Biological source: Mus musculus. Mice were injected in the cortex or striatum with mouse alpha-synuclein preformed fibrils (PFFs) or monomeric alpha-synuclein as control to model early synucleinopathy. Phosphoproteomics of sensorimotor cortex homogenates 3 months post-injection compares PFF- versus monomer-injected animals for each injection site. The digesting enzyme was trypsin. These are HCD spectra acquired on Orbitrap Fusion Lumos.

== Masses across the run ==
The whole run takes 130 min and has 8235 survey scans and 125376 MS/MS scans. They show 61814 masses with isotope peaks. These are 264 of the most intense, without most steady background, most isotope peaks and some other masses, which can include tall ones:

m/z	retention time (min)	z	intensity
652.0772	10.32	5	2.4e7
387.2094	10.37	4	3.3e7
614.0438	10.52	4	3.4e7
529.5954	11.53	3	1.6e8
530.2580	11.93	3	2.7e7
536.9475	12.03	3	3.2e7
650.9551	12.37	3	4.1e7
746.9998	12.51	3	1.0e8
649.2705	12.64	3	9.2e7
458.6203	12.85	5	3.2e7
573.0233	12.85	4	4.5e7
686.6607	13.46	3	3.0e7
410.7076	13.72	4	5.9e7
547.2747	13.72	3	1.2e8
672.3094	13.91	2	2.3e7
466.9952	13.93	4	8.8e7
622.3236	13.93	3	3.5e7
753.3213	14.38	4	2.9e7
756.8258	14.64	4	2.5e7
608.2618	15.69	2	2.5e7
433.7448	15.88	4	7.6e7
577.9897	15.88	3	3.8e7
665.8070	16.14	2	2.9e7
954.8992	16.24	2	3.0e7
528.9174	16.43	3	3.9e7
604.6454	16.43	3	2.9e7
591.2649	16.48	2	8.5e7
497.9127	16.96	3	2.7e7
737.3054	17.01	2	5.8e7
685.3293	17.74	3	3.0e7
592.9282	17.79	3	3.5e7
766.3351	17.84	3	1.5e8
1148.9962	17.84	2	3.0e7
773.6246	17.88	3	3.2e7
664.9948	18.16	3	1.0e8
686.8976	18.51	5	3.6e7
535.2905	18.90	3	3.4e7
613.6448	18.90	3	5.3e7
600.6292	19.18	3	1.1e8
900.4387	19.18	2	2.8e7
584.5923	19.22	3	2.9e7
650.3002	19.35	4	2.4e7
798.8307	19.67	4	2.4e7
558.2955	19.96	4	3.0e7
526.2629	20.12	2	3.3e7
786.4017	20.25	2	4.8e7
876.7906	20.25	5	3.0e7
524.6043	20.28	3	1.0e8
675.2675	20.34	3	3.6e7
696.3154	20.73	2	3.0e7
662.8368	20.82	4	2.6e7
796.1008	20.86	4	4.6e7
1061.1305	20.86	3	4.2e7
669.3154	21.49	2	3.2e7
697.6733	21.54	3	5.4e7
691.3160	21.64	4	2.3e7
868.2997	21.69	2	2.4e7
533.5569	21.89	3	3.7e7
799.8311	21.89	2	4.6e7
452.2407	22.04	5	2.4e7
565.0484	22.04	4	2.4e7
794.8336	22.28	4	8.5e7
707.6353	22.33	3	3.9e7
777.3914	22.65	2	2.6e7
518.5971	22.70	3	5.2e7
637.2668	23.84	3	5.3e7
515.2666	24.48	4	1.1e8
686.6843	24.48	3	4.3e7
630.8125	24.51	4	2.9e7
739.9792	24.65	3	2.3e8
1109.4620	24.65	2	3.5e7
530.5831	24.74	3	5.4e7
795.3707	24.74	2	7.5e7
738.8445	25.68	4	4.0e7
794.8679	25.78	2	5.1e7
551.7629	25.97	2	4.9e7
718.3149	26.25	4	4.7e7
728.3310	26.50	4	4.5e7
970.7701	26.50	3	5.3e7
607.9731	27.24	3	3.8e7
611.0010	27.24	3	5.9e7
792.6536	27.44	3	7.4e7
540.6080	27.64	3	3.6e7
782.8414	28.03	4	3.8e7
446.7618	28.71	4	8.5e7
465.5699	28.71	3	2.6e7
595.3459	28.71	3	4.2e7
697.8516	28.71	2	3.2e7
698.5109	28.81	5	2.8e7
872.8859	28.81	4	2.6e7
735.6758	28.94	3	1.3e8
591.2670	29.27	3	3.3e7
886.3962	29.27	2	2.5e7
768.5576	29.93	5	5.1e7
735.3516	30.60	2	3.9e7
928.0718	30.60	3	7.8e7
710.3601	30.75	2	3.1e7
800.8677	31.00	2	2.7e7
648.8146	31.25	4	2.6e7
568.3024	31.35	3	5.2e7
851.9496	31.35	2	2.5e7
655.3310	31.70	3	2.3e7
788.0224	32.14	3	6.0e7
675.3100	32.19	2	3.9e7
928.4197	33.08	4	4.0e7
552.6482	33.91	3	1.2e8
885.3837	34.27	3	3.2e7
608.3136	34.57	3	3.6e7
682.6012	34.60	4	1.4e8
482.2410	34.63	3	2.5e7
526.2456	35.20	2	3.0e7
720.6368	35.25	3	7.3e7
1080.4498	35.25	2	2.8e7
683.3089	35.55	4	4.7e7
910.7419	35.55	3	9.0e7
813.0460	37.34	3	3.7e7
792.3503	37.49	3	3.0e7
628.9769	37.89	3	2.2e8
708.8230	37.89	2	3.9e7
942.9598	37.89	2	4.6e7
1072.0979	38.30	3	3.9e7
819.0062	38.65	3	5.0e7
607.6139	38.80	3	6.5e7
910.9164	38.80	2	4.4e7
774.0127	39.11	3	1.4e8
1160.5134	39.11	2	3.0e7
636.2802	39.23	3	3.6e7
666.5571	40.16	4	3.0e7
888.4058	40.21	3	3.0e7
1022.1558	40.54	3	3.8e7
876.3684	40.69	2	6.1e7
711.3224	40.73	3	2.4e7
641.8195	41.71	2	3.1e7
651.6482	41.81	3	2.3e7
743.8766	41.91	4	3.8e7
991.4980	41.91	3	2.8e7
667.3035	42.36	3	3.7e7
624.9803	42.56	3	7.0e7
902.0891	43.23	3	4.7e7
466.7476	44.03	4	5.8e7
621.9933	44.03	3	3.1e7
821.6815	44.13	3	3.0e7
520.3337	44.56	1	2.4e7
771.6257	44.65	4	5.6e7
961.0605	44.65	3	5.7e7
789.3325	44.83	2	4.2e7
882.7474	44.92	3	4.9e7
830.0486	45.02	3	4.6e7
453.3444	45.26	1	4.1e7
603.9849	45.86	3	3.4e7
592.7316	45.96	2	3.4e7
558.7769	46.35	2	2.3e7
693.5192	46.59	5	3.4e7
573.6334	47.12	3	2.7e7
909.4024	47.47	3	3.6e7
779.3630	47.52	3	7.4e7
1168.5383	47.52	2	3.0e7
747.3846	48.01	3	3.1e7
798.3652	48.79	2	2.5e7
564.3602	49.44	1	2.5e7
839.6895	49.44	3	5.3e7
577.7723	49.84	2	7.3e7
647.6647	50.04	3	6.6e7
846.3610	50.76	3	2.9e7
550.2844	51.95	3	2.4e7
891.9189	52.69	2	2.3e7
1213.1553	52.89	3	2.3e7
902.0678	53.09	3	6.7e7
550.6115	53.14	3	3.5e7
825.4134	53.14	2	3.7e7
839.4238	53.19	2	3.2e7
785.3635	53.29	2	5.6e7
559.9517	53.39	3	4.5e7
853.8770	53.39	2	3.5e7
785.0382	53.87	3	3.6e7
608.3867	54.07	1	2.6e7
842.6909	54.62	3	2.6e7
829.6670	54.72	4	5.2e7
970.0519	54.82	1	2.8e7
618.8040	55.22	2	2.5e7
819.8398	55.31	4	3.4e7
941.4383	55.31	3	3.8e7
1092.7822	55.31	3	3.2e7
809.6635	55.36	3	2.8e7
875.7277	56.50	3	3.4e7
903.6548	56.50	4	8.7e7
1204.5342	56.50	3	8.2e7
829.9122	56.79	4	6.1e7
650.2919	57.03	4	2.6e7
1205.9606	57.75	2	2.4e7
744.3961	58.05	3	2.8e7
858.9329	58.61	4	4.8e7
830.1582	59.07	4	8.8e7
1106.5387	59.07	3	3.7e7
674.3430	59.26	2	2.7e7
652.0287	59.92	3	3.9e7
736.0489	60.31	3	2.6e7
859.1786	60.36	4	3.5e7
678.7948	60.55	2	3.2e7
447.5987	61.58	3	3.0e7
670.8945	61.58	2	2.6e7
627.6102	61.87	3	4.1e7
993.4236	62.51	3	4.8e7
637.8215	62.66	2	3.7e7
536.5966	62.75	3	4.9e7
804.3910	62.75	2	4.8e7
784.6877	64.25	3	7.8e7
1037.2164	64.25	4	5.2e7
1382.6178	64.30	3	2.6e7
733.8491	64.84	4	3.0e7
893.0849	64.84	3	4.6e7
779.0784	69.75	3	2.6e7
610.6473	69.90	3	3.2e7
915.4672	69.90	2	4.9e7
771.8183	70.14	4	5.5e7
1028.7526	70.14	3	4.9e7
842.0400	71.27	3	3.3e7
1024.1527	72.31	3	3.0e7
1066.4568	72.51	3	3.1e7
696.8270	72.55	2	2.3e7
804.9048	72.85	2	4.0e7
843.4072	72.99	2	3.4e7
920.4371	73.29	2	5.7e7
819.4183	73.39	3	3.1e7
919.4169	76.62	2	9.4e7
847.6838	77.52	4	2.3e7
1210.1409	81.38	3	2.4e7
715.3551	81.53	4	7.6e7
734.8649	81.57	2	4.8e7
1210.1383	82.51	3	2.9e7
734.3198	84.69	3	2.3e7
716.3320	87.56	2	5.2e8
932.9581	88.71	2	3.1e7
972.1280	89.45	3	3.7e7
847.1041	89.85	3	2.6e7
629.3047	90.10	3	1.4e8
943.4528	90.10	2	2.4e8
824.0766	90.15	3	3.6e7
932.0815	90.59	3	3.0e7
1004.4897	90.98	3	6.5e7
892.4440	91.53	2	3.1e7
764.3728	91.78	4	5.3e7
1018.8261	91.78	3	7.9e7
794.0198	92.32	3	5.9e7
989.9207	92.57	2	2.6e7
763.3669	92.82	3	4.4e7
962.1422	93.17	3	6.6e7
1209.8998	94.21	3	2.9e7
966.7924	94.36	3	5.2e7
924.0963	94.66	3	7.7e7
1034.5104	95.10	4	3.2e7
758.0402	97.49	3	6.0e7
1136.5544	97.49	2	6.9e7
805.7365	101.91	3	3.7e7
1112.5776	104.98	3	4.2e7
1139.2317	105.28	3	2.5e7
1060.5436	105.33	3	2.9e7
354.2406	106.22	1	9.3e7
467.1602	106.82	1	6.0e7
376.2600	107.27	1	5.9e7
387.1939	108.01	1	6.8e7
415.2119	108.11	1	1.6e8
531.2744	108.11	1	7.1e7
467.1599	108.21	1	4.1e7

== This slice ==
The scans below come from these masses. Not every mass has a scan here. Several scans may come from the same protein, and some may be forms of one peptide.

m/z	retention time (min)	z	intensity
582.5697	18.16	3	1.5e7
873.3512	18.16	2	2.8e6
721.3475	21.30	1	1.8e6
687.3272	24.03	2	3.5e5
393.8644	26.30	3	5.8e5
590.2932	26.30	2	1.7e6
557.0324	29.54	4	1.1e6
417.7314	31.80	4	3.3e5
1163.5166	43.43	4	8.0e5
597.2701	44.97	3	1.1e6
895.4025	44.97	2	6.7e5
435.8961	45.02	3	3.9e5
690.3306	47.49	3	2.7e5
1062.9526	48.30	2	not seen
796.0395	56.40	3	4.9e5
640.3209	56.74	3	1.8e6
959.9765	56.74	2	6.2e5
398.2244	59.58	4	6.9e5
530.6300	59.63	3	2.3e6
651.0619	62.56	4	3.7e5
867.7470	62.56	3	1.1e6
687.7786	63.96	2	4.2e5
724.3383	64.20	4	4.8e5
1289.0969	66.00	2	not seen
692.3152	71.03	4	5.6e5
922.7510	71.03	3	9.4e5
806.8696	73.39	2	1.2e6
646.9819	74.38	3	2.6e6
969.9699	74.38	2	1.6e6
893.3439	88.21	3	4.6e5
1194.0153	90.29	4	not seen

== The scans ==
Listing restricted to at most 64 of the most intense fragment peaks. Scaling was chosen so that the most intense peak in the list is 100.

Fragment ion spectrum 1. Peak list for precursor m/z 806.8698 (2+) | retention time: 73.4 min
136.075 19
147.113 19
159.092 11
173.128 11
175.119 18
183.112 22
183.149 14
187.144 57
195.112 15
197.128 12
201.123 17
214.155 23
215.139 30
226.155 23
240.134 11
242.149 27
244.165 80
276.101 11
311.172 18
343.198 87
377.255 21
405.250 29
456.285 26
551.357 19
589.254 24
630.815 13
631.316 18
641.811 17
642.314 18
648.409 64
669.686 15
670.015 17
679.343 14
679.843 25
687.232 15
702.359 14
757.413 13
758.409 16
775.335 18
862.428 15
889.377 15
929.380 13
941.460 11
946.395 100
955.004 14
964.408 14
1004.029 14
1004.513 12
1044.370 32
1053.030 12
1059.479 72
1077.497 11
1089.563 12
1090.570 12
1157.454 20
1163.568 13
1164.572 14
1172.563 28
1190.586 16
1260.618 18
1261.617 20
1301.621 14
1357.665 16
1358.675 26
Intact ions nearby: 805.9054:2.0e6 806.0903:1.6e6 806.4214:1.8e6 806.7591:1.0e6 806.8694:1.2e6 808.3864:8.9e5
Peak identities:
159.092: immonium W
175.119: y1
187.144: a2
197.128: b2-H2O
215.139: b2
343.198: b3
456.285: b4
551.357: b5-H2O
589.254: y5-H3PO4
687.232: y5
775.335: y6-H3PO4
889.377: y7-H3PO4
946.395: y8-H3PO4
1044.370: y8
1059.479: y9-H3PO4
1157.454: y9
1172.563: y10-H3PO4
Assignment: TIQIIGNWGC(cam)QS(ph)R
Match probability: 99%
Other possibilities: n/a

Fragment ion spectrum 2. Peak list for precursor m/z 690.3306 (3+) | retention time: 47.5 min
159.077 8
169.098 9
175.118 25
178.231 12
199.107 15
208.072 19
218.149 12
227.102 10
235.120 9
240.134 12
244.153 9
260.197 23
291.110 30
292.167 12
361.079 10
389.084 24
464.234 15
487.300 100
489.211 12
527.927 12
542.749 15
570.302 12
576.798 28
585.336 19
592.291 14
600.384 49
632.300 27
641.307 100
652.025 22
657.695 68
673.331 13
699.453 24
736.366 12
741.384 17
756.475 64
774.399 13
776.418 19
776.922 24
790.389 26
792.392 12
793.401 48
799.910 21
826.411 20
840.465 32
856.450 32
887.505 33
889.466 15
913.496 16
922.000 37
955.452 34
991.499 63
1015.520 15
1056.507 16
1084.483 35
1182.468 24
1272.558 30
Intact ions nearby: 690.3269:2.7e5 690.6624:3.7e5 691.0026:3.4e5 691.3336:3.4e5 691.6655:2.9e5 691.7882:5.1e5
Peak identities:
175.118: y1
244.153: y4++
487.300: y4
542.749: b10-H3PO4++
585.336: b5
600.384: y5
699.453: y6
756.475: y7
826.411: b8-H3PO4
887.505: y8
955.452: b9-H3PO4
1084.483: b10-H3PO4
1182.468: b10
1272.558: b12-H3PO4
Assignment: RVTLDGDS(ph)EEMGVIPSKR
Match probability: 95%
Other possibilities: n/a

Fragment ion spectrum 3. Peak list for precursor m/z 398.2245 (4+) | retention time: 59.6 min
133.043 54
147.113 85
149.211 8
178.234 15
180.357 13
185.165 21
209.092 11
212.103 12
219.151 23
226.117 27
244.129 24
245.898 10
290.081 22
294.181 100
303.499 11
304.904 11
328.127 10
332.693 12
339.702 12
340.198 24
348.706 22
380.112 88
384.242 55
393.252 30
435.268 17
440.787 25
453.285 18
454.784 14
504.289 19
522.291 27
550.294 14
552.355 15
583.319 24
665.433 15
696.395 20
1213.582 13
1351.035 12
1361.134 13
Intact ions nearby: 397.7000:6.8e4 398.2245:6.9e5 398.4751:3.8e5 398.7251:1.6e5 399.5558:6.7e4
Peak identities:
133.043: immonium C(cam)
147.113: y1
212.103: int. PN
226.117: b2-H2O
244.129: b2
290.081: int. C(cam)E
294.181: y2
339.702: b6-H2O++
340.198: b6-NH3++
348.706: b6++
393.252: y3
453.285: int. PNKL
454.784: b8++
504.289: y8++
522.291: y4
552.355: int. PNKLV
583.319: b5
665.433: int. PNKLVL
696.395: b6
Assignment: KDPNKLVLC(cam)EVFK
Match probability: 99%
Other possibilities: n/a

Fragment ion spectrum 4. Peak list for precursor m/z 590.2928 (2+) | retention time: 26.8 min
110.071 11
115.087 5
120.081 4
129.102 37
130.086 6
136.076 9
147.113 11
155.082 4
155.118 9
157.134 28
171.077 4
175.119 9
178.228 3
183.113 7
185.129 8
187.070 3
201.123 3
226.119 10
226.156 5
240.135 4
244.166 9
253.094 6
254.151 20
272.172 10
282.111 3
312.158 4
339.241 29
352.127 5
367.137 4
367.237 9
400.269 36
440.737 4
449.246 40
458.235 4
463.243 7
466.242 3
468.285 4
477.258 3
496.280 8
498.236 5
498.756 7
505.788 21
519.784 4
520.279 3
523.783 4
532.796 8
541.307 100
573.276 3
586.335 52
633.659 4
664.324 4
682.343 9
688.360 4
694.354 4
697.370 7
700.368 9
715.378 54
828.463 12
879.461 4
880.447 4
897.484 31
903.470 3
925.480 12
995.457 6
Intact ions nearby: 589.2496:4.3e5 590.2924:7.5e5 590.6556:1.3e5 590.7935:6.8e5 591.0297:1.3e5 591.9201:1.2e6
Peak identities:
129.102: y1-H2O
130.086: y1-NH3
147.113: y1
157.134: a2
185.129: b2
254.151: b3-H3PO4
352.127: b3
367.237: b4-H3PO4
400.269: y3
449.246: y8-H3PO4++
496.280: b5-H3PO4
498.236: y8++
505.788: y9-H3PO4++
541.307: parent-H3PO4++
586.335: y5
682.343: b7-H3PO4
697.370: y6-H2O
715.378: y6
828.463: y7
897.484: y8-H3PO4
995.457: y8
Assignment: AIS(ph)LEGEPRK
Match probability: 99%
Other possibilities: n/a

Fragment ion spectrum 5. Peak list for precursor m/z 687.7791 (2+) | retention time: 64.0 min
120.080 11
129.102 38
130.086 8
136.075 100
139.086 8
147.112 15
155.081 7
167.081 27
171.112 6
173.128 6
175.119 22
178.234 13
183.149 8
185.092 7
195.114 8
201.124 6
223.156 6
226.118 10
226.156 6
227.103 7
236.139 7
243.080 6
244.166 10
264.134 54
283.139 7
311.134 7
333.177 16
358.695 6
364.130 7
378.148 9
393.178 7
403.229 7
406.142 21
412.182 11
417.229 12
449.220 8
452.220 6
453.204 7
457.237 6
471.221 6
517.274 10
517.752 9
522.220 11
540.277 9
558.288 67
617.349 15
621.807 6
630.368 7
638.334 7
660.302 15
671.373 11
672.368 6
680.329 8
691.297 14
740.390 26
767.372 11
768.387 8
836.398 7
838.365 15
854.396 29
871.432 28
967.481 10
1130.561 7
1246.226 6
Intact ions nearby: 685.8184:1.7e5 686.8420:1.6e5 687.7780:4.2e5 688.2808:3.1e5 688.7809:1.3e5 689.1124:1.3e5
Peak identities:
129.102: y1-H2O
130.086: y1-NH3
136.075: immonium Y
147.112: y1
243.080: b2
283.139: int. PQG
333.177: y3
378.148: a3
406.142: b3
412.182: int. PQGE
517.752: y9-H3PO4++
540.277: y5-H2O
558.288: y5
671.373: y6
740.390: y7-H3PO4
838.365: y7
871.432: y8-H3PO4
Assignment: (pyro)-QMYMS(ph)LPQGEK
Match probability: 99%
Other possibilities: n/a

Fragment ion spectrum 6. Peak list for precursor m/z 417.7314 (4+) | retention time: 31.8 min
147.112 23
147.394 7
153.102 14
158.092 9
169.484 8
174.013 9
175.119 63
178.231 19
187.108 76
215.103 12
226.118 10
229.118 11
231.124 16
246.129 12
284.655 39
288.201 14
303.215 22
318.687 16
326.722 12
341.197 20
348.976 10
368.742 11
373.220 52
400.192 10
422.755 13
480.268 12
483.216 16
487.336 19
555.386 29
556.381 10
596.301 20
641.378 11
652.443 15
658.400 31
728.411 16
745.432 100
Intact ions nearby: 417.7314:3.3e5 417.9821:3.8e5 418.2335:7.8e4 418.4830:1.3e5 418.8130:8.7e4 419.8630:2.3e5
Peak identities:
158.092: y1-NH3
175.119: y1
187.108: int. VS
215.103: int. DV
229.118: int. LD
303.215: y2
373.220: y7++
422.755: y8++
480.268: y9++
483.216: b4
487.336: y4
596.301: b5
641.378: y6-NH3
658.400: y6
728.411: y7-NH3
745.432: y7
Assignment: GKHC(cam)ILDVSGNAIKR
Match probability: 99%
Other possibilities: n/a

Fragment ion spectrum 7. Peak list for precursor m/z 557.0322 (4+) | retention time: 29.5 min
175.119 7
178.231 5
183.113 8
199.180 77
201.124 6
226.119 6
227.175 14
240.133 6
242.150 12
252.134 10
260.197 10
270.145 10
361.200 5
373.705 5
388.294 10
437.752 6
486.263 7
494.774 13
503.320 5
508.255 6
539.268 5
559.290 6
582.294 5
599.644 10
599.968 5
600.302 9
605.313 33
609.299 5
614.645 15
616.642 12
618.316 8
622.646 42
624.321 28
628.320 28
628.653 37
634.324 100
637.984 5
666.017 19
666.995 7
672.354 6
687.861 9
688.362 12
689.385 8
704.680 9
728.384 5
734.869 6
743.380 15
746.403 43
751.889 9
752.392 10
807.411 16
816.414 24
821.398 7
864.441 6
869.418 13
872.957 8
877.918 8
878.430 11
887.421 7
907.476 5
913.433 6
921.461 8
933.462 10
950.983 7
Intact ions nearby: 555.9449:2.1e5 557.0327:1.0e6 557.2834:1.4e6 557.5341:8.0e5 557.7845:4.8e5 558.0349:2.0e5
Peak identities:
175.119: y1
559.290: y7
869.418: b21++
877.918: y24++
887.421: b9
933.462: b23++
Assignment: WRQGASGGSGGAGPAGIAGAAAGAGGR
Match probability: 60%
Other possibilities: n/a

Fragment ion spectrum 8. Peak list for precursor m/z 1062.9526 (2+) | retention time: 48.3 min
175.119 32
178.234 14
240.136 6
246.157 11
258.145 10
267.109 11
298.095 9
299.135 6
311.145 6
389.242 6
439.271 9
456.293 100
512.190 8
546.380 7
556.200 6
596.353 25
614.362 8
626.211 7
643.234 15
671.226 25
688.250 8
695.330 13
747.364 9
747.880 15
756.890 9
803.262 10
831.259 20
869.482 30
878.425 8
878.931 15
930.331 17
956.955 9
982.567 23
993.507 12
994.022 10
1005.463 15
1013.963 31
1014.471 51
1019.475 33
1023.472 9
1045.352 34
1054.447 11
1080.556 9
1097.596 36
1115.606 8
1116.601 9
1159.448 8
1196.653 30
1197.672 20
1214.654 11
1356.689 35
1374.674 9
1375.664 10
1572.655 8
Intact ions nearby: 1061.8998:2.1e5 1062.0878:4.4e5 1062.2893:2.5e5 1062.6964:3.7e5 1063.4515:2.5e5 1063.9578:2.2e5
Peak identities:
175.119: y1
240.136: int. VGT-H2O
246.157: y2
258.145: int. VGT
267.109: int. EH
298.095: int. HC(cam)
439.271: y4-NH3
456.293: y4
512.190: int. HC(cam)VD
596.353: y6-H2O
614.362: y6
643.234: a6
671.226: b6
803.262: a7
831.259: b7
869.482: y9-H3PO4
930.331: b8
982.567: y10-H3PO4
1013.963: parent-H3PO4++
1014.471: parent-H3PO4++ 13C
1045.352: b9
1054.447: parent-NH3++
1080.556: y10
1097.596: y11-H3PO4
1196.653: y12-H3PO4
1356.689: y13-H3PO4
Assignment: DSSDEHC(cam)VDISS(ph)VGTPLAR
Match probability: 40%
Other possibilities: DSSDEHC(cam)VDISSVGT(ph)PLAR 40%; DSSDEHC(cam)VDIS(ph)SVGTPLAR 20%

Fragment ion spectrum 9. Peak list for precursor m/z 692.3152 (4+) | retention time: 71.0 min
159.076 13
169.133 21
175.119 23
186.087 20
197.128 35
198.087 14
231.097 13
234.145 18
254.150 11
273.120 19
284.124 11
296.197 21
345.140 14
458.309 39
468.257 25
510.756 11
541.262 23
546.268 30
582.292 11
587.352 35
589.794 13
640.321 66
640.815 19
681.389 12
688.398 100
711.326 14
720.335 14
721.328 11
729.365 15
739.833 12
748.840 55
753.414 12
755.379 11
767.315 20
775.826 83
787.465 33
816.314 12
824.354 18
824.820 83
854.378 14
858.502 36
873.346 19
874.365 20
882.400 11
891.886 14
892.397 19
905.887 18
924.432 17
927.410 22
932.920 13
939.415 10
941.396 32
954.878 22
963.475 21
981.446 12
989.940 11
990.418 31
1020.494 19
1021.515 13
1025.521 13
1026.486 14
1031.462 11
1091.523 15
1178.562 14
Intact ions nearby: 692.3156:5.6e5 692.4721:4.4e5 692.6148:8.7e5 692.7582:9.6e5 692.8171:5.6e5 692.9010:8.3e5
Peak identities:
175.119: y1
186.087: int. AN
231.097: int. TE
458.309: y4
587.352: y5
688.398: y6
767.315: b12++
775.826: b13-H3PO4++
787.465: y7
816.314: b13-NH3++
824.354: b14-H3PO4++
824.820: b13++
858.502: y8
873.346: b14++
905.887: b15-H3PO4++
924.432: b7
941.396: b16-H3PO4++
954.878: b15++
Assignment: GYFEDRRPS(ph)ANC(cam)DPYAVTEAIVR
Match probability: 90%
Other possibilities: n/a

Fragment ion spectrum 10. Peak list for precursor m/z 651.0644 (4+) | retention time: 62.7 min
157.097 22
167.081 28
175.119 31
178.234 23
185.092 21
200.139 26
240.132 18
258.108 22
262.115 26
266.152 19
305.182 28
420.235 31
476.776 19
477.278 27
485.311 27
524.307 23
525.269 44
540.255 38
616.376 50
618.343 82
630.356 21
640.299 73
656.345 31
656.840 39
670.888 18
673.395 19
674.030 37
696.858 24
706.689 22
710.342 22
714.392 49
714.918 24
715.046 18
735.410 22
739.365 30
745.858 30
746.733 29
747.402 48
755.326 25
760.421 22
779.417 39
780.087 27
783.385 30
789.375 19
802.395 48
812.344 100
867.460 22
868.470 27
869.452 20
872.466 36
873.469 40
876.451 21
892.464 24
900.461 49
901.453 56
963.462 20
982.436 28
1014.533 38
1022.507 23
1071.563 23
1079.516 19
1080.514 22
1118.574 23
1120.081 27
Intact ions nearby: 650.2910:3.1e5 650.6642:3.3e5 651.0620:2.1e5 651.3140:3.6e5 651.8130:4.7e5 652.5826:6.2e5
Peak identities:
262.115: b2
305.182: y3
525.269: y5
540.255: y11++
640.299: y6
656.345: b13-H3PO4++
714.392: b7
755.326: y7
812.344: y8
982.436: y10
1079.516: y11
1080.514: y11 13C
Assignment: FNAKPGVIDS(ph)KGDIPGLGDDGYGTK
Match probability: 90%
Other possibilities: n/a

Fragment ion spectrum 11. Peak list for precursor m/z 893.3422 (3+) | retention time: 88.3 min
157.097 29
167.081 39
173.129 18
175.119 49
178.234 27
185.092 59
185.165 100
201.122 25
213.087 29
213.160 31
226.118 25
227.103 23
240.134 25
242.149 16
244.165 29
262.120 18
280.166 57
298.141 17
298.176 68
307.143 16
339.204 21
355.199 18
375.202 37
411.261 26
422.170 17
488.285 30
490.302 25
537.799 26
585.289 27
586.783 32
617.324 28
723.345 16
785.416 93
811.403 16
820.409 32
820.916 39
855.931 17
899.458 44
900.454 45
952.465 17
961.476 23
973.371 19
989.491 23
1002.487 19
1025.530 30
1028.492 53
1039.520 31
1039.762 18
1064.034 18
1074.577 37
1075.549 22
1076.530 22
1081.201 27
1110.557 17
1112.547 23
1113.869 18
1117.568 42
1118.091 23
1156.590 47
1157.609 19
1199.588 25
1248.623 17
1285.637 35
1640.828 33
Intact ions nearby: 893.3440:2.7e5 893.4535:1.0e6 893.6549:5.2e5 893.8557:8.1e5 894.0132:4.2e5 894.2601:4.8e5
Peak identities:
307.143: y2
422.170: y3
973.371: b11
Assignment: GGPGPGMMC(cam)GAVSDLLS(ph)DTEEDDKC(cam)
Match probability: 40%
Other possibilities: GGPGPGMMC(cam)GAVSDLLSDT(ph)EEDDKC(cam) 15%

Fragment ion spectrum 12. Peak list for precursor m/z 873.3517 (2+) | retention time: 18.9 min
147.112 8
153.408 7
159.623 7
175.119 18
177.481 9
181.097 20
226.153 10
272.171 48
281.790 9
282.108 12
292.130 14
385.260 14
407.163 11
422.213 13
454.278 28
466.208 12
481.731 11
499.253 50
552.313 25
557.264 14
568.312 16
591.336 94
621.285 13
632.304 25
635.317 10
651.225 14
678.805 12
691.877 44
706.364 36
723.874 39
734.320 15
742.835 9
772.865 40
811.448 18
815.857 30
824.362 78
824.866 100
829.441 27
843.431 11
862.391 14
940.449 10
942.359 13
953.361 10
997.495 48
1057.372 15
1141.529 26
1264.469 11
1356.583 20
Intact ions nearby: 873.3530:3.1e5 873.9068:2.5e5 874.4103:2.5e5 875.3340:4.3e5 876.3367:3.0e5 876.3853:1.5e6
Peak identities:
175.119: y1
272.171: y2
292.130: b2
385.260: y3
407.163: b3
422.213: y7-H3PO4++
454.278: y4-H3PO4
499.253: y9-H3PO4++
591.336: y5-H3PO4
621.285: y11-H3PO4++
651.225: b5
678.805: y12-H3PO4++
706.364: y6-H3PO4
742.835: y13-H3PO4++
824.362: parent-H3PO4++
824.866: parent-H3PO4++ 13C
843.431: y7-H3PO4
942.359: b8
997.495: y9-H3PO4
1057.372: b9
1356.583: y12-H3PO4
Assignment: YQDEDGPHDHS(ph)LPR
Match probability: 99%
Other possibilities: n/a

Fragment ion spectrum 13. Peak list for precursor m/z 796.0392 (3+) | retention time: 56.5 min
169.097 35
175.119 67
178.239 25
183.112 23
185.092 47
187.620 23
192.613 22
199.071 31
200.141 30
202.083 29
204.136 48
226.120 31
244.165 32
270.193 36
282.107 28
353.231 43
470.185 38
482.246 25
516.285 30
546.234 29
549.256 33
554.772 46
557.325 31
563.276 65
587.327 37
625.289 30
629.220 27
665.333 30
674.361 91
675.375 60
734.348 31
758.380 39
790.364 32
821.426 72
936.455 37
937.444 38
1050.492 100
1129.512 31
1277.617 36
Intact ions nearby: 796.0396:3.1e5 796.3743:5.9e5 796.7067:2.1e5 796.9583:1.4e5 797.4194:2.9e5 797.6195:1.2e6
Peak identities:
175.119: y1
202.083: int. SN
270.193: b2
353.231: b3-H3PO4
516.285: y5
546.234: b9-H2O++
557.325: b5-H3PO4
563.276: b10-H3PO4++
587.327: y6
674.361: y7
734.348: b13-H3PO4++
790.364: parent-NH3+++
821.426: y8
936.455: y9
1050.492: y10
1277.617: y12
Assignment: RLT(ph)GFHETSNINDFSAGVANR
Match probability: 90%
Other possibilities: n/a

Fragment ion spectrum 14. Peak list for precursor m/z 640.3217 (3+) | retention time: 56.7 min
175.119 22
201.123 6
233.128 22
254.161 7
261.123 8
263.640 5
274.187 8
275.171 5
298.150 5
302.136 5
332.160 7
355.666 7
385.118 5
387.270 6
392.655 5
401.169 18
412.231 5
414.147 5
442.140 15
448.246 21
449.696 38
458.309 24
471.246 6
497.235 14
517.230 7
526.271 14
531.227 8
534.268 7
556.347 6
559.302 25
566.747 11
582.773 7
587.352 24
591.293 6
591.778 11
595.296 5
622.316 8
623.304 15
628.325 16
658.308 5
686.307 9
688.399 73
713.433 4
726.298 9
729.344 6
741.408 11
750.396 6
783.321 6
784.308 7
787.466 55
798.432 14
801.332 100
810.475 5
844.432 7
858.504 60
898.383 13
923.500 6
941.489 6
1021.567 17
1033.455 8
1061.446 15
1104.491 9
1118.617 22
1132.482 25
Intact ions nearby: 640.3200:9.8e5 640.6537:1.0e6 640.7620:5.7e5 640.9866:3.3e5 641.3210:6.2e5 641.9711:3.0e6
Against scan 9, this peptide measures about 847.29 Da lighter. Shared peaks include that scan's y1, y4, y5, y6, y7 and y8. Shifted by that mass, divided by the ion's charge: that scan's b13++ to 401.169 (b7++ here), b14++ to 449.696 (b8++ here), b15++ to 531.227 (b9++ here).
Peak identities:
175.119: y1
201.123: int. VT
233.128: int. PY-CO
254.161: b2
261.123: int. PY
263.640: b5++
274.187: y2
302.136: int. TEA
332.160: int. PYA
387.270: y3
392.655: b7-NH3++
401.169: b7++
412.231: b4
449.696: b8++
458.309: y4
526.271: b5
531.227: b9++
566.747: b10++
587.352: y5
658.308: a6
686.307: b6
688.399: y6
783.321: b7-H2O
784.308: b7-NH3
787.466: y7
801.332: b7
858.504: y8
898.383: b8
1021.567: y9
1033.455: a9
1061.446: b9
1104.491: a10
1118.617: y10
1132.482: b10
Assignment: RPSANC(cam)DPYAVTEAIVR
Match probability: 99%
Other possibilities: n/a

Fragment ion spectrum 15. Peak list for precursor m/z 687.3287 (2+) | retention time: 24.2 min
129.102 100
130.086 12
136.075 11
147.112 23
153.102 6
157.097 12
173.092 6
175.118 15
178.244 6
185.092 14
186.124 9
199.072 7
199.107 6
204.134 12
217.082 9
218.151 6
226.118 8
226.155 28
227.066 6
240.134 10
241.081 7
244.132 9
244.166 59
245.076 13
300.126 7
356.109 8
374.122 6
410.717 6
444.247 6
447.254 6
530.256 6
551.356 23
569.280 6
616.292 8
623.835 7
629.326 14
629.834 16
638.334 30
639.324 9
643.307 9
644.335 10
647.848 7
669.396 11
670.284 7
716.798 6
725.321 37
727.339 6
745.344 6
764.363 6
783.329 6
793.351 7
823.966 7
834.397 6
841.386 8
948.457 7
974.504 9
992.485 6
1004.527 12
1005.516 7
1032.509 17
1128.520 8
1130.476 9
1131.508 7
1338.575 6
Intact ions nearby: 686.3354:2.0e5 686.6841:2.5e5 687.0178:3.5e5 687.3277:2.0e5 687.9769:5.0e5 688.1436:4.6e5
Peak identities: none made
Assignment: unknown

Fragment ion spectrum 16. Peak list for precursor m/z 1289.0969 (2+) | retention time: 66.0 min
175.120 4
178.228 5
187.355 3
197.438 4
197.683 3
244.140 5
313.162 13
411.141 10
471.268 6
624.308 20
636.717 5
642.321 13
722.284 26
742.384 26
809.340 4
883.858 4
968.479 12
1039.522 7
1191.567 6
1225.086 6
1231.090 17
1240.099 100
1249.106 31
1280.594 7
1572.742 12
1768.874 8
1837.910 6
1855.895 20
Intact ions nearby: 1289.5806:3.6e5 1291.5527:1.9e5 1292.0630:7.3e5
Peak identities:
175.120: y1
244.140: b2
313.162: b3-H3PO4
411.141: b3
471.268: y5
624.308: b6-H3PO4
722.284: b6
742.384: y8
968.479: y10
1039.522: y11
1240.099: parent-H3PO4++
1280.594: parent-NH3++
1572.742: y16
1768.874: y18
1837.910: y19-H2O
1855.895: y19
Assignment: SRS(ph)PVDSPVPASMFAPEPSSPGAAR
Match probability: 85%
Other possibilities: n/a

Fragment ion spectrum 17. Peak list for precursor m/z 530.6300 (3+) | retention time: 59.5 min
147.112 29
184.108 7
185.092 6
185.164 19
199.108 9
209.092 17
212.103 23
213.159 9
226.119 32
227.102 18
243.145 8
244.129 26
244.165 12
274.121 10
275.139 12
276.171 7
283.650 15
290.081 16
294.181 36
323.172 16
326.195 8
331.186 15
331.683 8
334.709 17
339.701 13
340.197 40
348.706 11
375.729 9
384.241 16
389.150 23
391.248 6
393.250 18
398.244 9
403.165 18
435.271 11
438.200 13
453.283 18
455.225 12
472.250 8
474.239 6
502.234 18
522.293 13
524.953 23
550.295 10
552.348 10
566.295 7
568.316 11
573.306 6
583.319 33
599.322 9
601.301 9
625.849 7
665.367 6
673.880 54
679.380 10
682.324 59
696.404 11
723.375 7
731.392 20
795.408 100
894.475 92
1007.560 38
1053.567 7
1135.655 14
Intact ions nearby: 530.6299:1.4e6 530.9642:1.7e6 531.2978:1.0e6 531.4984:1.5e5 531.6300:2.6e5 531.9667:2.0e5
Same neutral mass as scan 3, at another charge and at about the same time. The peaks in common include scan 3's b2, b5, b6, b6++, y1, y2, y3 and y4.
Peak identities:
147.112: y1
184.108: int. PN-CO
185.164: int. LV-CO
212.103: int. PN
213.159: int. LV
226.119: b2-H2O
227.102: b2-NH3
243.145: int. NK
244.129: b2
274.121: int. LC(cam)
276.171: y2-H2O
283.650: b5-NH3++
290.081: int. C(cam)E
294.181: y2
323.172: b3-H2O
339.701: b6-H2O++
340.197: int. PNK
348.706: b6++
389.150: int. C(cam)EV
393.250: y3
398.244: b7++
403.165: int. LC(cam)E
438.200: b4-NH3
453.283: int. PNKL
455.225: b4
502.234: int. VLC(cam)E
522.293: y4
524.953: parent-NH3+++
552.348: int. PNKLV
566.295: b5-NH3
583.319: b5
599.322: b10++
665.367: y11-NH3++
673.880: y11++
679.380: b6-NH3
682.324: y5
696.404: b6
731.392: y12++
795.408: y6
894.475: y7
1007.560: y8
1135.655: y9
Assignment: KDPNKLVLC(cam)EVFK
Match probability: 99%
Other possibilities: n/a

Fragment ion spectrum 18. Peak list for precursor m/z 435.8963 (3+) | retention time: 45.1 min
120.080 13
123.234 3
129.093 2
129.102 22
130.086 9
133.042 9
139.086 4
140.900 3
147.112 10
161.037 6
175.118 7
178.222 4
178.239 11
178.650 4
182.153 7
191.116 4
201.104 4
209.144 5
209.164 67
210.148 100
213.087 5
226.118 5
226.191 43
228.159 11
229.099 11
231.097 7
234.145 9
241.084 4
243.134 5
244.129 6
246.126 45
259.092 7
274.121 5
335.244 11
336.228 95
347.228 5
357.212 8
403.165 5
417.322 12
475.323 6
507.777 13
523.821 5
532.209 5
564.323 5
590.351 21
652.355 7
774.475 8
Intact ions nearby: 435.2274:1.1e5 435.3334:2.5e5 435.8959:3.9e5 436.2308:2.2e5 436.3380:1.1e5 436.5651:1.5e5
Peak identities:
129.102: y1-H2O
130.086: y1-NH3
133.042: a1
147.112: y1
234.145: y2
246.126: a2
274.121: b2
347.228: y3
357.212: int. IDK
403.165: b3
475.323: y4
507.777: y9-H2O++
532.209: b4
564.323: y10-H2O++
590.351: y5
774.475: y7
Assignment: C(cam)IEEAIDKLSK
Match probability: 99%
Other possibilities: n/a

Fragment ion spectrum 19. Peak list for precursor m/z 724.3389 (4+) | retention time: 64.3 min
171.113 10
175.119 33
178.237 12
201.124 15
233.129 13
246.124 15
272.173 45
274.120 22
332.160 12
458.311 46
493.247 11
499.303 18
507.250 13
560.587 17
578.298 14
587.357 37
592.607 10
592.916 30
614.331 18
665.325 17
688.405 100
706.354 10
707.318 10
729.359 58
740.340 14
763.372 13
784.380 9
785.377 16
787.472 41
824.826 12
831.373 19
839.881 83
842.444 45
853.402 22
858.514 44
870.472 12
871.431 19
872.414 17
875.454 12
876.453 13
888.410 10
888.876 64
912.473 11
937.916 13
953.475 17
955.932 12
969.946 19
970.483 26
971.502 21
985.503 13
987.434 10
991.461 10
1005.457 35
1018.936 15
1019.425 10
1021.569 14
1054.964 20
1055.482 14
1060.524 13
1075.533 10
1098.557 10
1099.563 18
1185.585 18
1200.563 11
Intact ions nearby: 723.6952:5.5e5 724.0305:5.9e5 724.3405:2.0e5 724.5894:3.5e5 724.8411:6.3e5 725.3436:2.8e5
Against scan 9, this peptide measures about 128.09 Da heavier. Shared peaks include that scan's y1, y4, y5, y6, y7 and y8. Shifted by that mass, divided by the ion's charge: that scan's b13++ to 888.876 (b14++ here), b15++ to 1018.936 (b16++ here).
Peak identities:
171.113: int. AV
175.119: y1
201.124: int. VT
332.160: b3-NH3
458.311: y4
587.357: y5
592.916: b14+++
688.405: y6
740.340: b6
787.472: y7
839.881: b14-H3PO4++
858.514: y8
888.410: b15-H3PO4++
888.876: b14++
969.946: b16-H3PO4++
991.461: y17-NH3++
1005.457: b17-H3PO4++
1018.936: b16++
1021.569: y9
Assignment: KGYFEDRRPS(ph)ANC(cam)DPYAVTEAIVR
Match probability: 90%
Other possibilities: n/a

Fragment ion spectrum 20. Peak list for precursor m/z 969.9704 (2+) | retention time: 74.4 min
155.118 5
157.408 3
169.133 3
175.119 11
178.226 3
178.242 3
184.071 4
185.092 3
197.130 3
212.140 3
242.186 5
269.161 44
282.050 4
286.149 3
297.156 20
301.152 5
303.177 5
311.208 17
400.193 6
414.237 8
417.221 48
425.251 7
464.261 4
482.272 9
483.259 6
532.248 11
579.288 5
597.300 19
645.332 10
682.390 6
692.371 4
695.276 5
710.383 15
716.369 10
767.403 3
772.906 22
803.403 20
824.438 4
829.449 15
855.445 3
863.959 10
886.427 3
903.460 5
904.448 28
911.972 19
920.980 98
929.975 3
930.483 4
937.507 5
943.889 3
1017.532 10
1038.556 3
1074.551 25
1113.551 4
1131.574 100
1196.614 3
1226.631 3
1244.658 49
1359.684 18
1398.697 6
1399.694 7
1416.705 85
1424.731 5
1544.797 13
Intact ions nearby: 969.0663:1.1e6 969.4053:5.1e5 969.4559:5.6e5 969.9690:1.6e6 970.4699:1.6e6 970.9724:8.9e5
Peak identities:
175.119: y1
184.071: b3-H3PO4
242.186: int. LK
282.050: b3
286.149: y2-NH3
297.156: b4-H3PO4
301.152: int. KGD
303.177: y2
400.193: y3-NH3
414.237: int. LKGD
417.221: y3
425.251: b5-H3PO4
482.272: b6-H3PO4
532.248: y4
597.300: b7-H3PO4
645.332: y5
695.276: b7
710.383: b8-H3PO4
716.369: y6
767.403: b9-H3PO4
772.906: y15++
803.403: y7
829.449: y16++
863.959: y17-H3PO4++
904.448: y8
920.980: parent-H3PO4++
937.507: b11-H3PO4
1017.532: y9
1038.556: b12-H3PO4
1074.551: y10
1131.574: y11
1244.658: y12
1359.684: y13
1398.697: y14-H2O
1399.694: y14-H2O 13C
1416.705: y14
1424.731: b16-H3PO4
1544.797: y15
Assignment: GGS(ph)LKGDIGGLTSALDNQR
Match probability: 99%
Other possibilities: n/a

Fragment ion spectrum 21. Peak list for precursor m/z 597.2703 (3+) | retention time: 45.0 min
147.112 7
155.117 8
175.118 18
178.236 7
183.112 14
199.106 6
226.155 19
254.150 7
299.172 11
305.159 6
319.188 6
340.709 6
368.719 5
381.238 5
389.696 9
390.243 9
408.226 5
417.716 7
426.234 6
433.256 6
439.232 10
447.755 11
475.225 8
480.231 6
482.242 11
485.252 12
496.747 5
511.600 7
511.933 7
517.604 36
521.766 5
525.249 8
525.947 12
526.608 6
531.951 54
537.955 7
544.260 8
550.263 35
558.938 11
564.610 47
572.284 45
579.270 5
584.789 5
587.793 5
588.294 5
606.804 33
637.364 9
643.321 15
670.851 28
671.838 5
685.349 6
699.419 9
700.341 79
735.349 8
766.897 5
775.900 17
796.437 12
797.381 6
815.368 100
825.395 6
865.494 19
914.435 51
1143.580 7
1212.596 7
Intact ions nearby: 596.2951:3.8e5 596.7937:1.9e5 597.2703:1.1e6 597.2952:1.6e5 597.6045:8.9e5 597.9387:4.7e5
Peak identities:
175.118: y1
254.150: b3-H3PO4
305.159: y2-NH3
389.696: b7-H3PO4++
439.232: b8-H3PO4++
480.231: y12+++
485.252: y3
496.747: b9-H3PO4++
521.766: y9++
525.249: b10-H3PO4++
564.610: parent-H3PO4+++
572.284: y4
606.804: y11-H3PO4++
643.321: y5
670.851: y12-H3PO4++
700.341: y6
815.368: y7
914.435: y8
1143.580: y10
1212.596: y11-H3PO4
Assignment: AS(ph)IKS(ph)TKVDGASYFR
Match probability: 90%
Other possibilities: AS(ph)IKST(ph)KVDGASYFR 5%

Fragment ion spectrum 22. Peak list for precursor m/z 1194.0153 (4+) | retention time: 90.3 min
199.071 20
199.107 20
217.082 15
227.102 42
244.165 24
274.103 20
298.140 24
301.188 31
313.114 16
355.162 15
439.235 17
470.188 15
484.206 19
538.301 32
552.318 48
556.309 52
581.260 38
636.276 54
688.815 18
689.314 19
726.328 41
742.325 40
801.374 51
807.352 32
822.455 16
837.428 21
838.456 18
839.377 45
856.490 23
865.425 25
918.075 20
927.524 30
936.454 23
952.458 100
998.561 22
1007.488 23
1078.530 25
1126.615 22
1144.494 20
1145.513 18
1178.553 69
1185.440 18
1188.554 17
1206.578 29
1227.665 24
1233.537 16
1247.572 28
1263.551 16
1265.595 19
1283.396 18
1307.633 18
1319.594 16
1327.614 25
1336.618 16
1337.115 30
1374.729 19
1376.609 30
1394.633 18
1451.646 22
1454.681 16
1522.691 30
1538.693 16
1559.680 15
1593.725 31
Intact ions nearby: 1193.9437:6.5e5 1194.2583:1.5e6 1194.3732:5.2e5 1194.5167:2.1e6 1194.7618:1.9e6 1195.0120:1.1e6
Peak identities: none made
Assignment: no reliable match

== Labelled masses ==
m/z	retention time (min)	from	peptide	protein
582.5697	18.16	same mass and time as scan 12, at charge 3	YQDEDGPHDHS(ph)LPR	Dlg2
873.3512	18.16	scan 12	YQDEDGPHDHS(ph)LPR	Dlg2
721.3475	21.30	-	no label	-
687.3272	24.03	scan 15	no label	-
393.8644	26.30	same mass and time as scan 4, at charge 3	AIS(ph)LEGEPRK	Dlg2
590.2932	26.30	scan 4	AIS(ph)LEGEPRK	Dlg2
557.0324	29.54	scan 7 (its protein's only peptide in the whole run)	WRQGASGGSGGAGPAGIAGAAAGAGGR (uncertain)	Trnp1, if the peptide is right (rests on one peptide)
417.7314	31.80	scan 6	GKHC(cam)ILDVSGNAIKR	Dlg2 (or a close relative)
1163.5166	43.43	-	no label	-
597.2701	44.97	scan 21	AS(ph)IKS(ph)TKVDGASYFR (site uncertain)	Cacna1e
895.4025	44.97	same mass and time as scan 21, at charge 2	AS(ph)IKS(ph)TKVDGASYFR (site uncertain)	Cacna1e
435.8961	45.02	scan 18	C(cam)IEEAIDKLSK	Glul
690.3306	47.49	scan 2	RVTLDGDS(ph)EEMGVIPSKR	Dlg2
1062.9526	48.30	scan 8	DSSDEHC(cam)VDISS(ph)VGTPLAR (site uncertain)	Cacna1e
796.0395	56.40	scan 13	RLT(ph)GFHETSNINDFSAGVANR	Glul
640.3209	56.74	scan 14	RPSANC(cam)DPYAVTEAIVR	Glul
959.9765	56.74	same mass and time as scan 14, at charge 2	RPSANC(cam)DPYAVTEAIVR	Glul
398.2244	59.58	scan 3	KDPNKLVLC(cam)EVFK	Glul
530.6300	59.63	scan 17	KDPNKLVLC(cam)EVFK	Glul
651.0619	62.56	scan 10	FNAKPGVIDS(ph)KGDIPGLGDDGYGTK	Dlg2
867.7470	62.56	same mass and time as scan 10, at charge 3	FNAKPGVIDS(ph)KGDIPGLGDDGYGTK	Dlg2
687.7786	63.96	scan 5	(pyro)-QMYMS(ph)LPQGEK	Glul
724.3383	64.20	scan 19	KGYFEDRRPS(ph)ANC(cam)DPYAVTEAIVR	Glul
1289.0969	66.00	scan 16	SRS(ph)PVDSPVPASMFAPEPSSPGAAR	Gtpbp1
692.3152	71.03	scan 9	GYFEDRRPS(ph)ANC(cam)DPYAVTEAIVR	Glul
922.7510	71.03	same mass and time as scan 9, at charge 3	GYFEDRRPS(ph)ANC(cam)DPYAVTEAIVR	Glul
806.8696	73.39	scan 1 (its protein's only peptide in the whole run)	TIQIIGNWGC(cam)QS(ph)R	Rasa2 (rests on one peptide)
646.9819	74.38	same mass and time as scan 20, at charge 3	GGS(ph)LKGDIGGLTSALDNQR	Cacna1e
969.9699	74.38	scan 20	GGS(ph)LKGDIGGLTSALDNQR	Cacna1e
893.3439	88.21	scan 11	GGPGPGMMC(cam)GAVSDLLS(ph)DTEEDDKC(cam) (only a guess)	a variant or close relative of Cacna1e, if the peptide is right
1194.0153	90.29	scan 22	no label	-

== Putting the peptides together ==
- Scans 2, 4, 6, 10 and 12: 5 peptides of Disks large homolog 2 (Dlg2, Q91XM9). These scans cover residues 18-31, 412-421, 583-600, 615-639 and 751-765 of its 852 residues. 1 of the peptides could also come from a close relative.
- Scans 3, 5, 9, 13, 14, 17, 18 and 19: 7 peptides of Glutamine synthetase (Glul, P15105). These scans cover residues 15-25, 91-103, 269-279, 299-319 and 334-357 of its 373 residues.
- Scans 8, 20 and 21: 3 peptides of Voltage-dependent R-type calcium channel subunit alpha-1E (Cacna1e, Q61290). These scans cover residues 427-460 and 854-872 of its 2272 residues. Scan 11 may belong here too.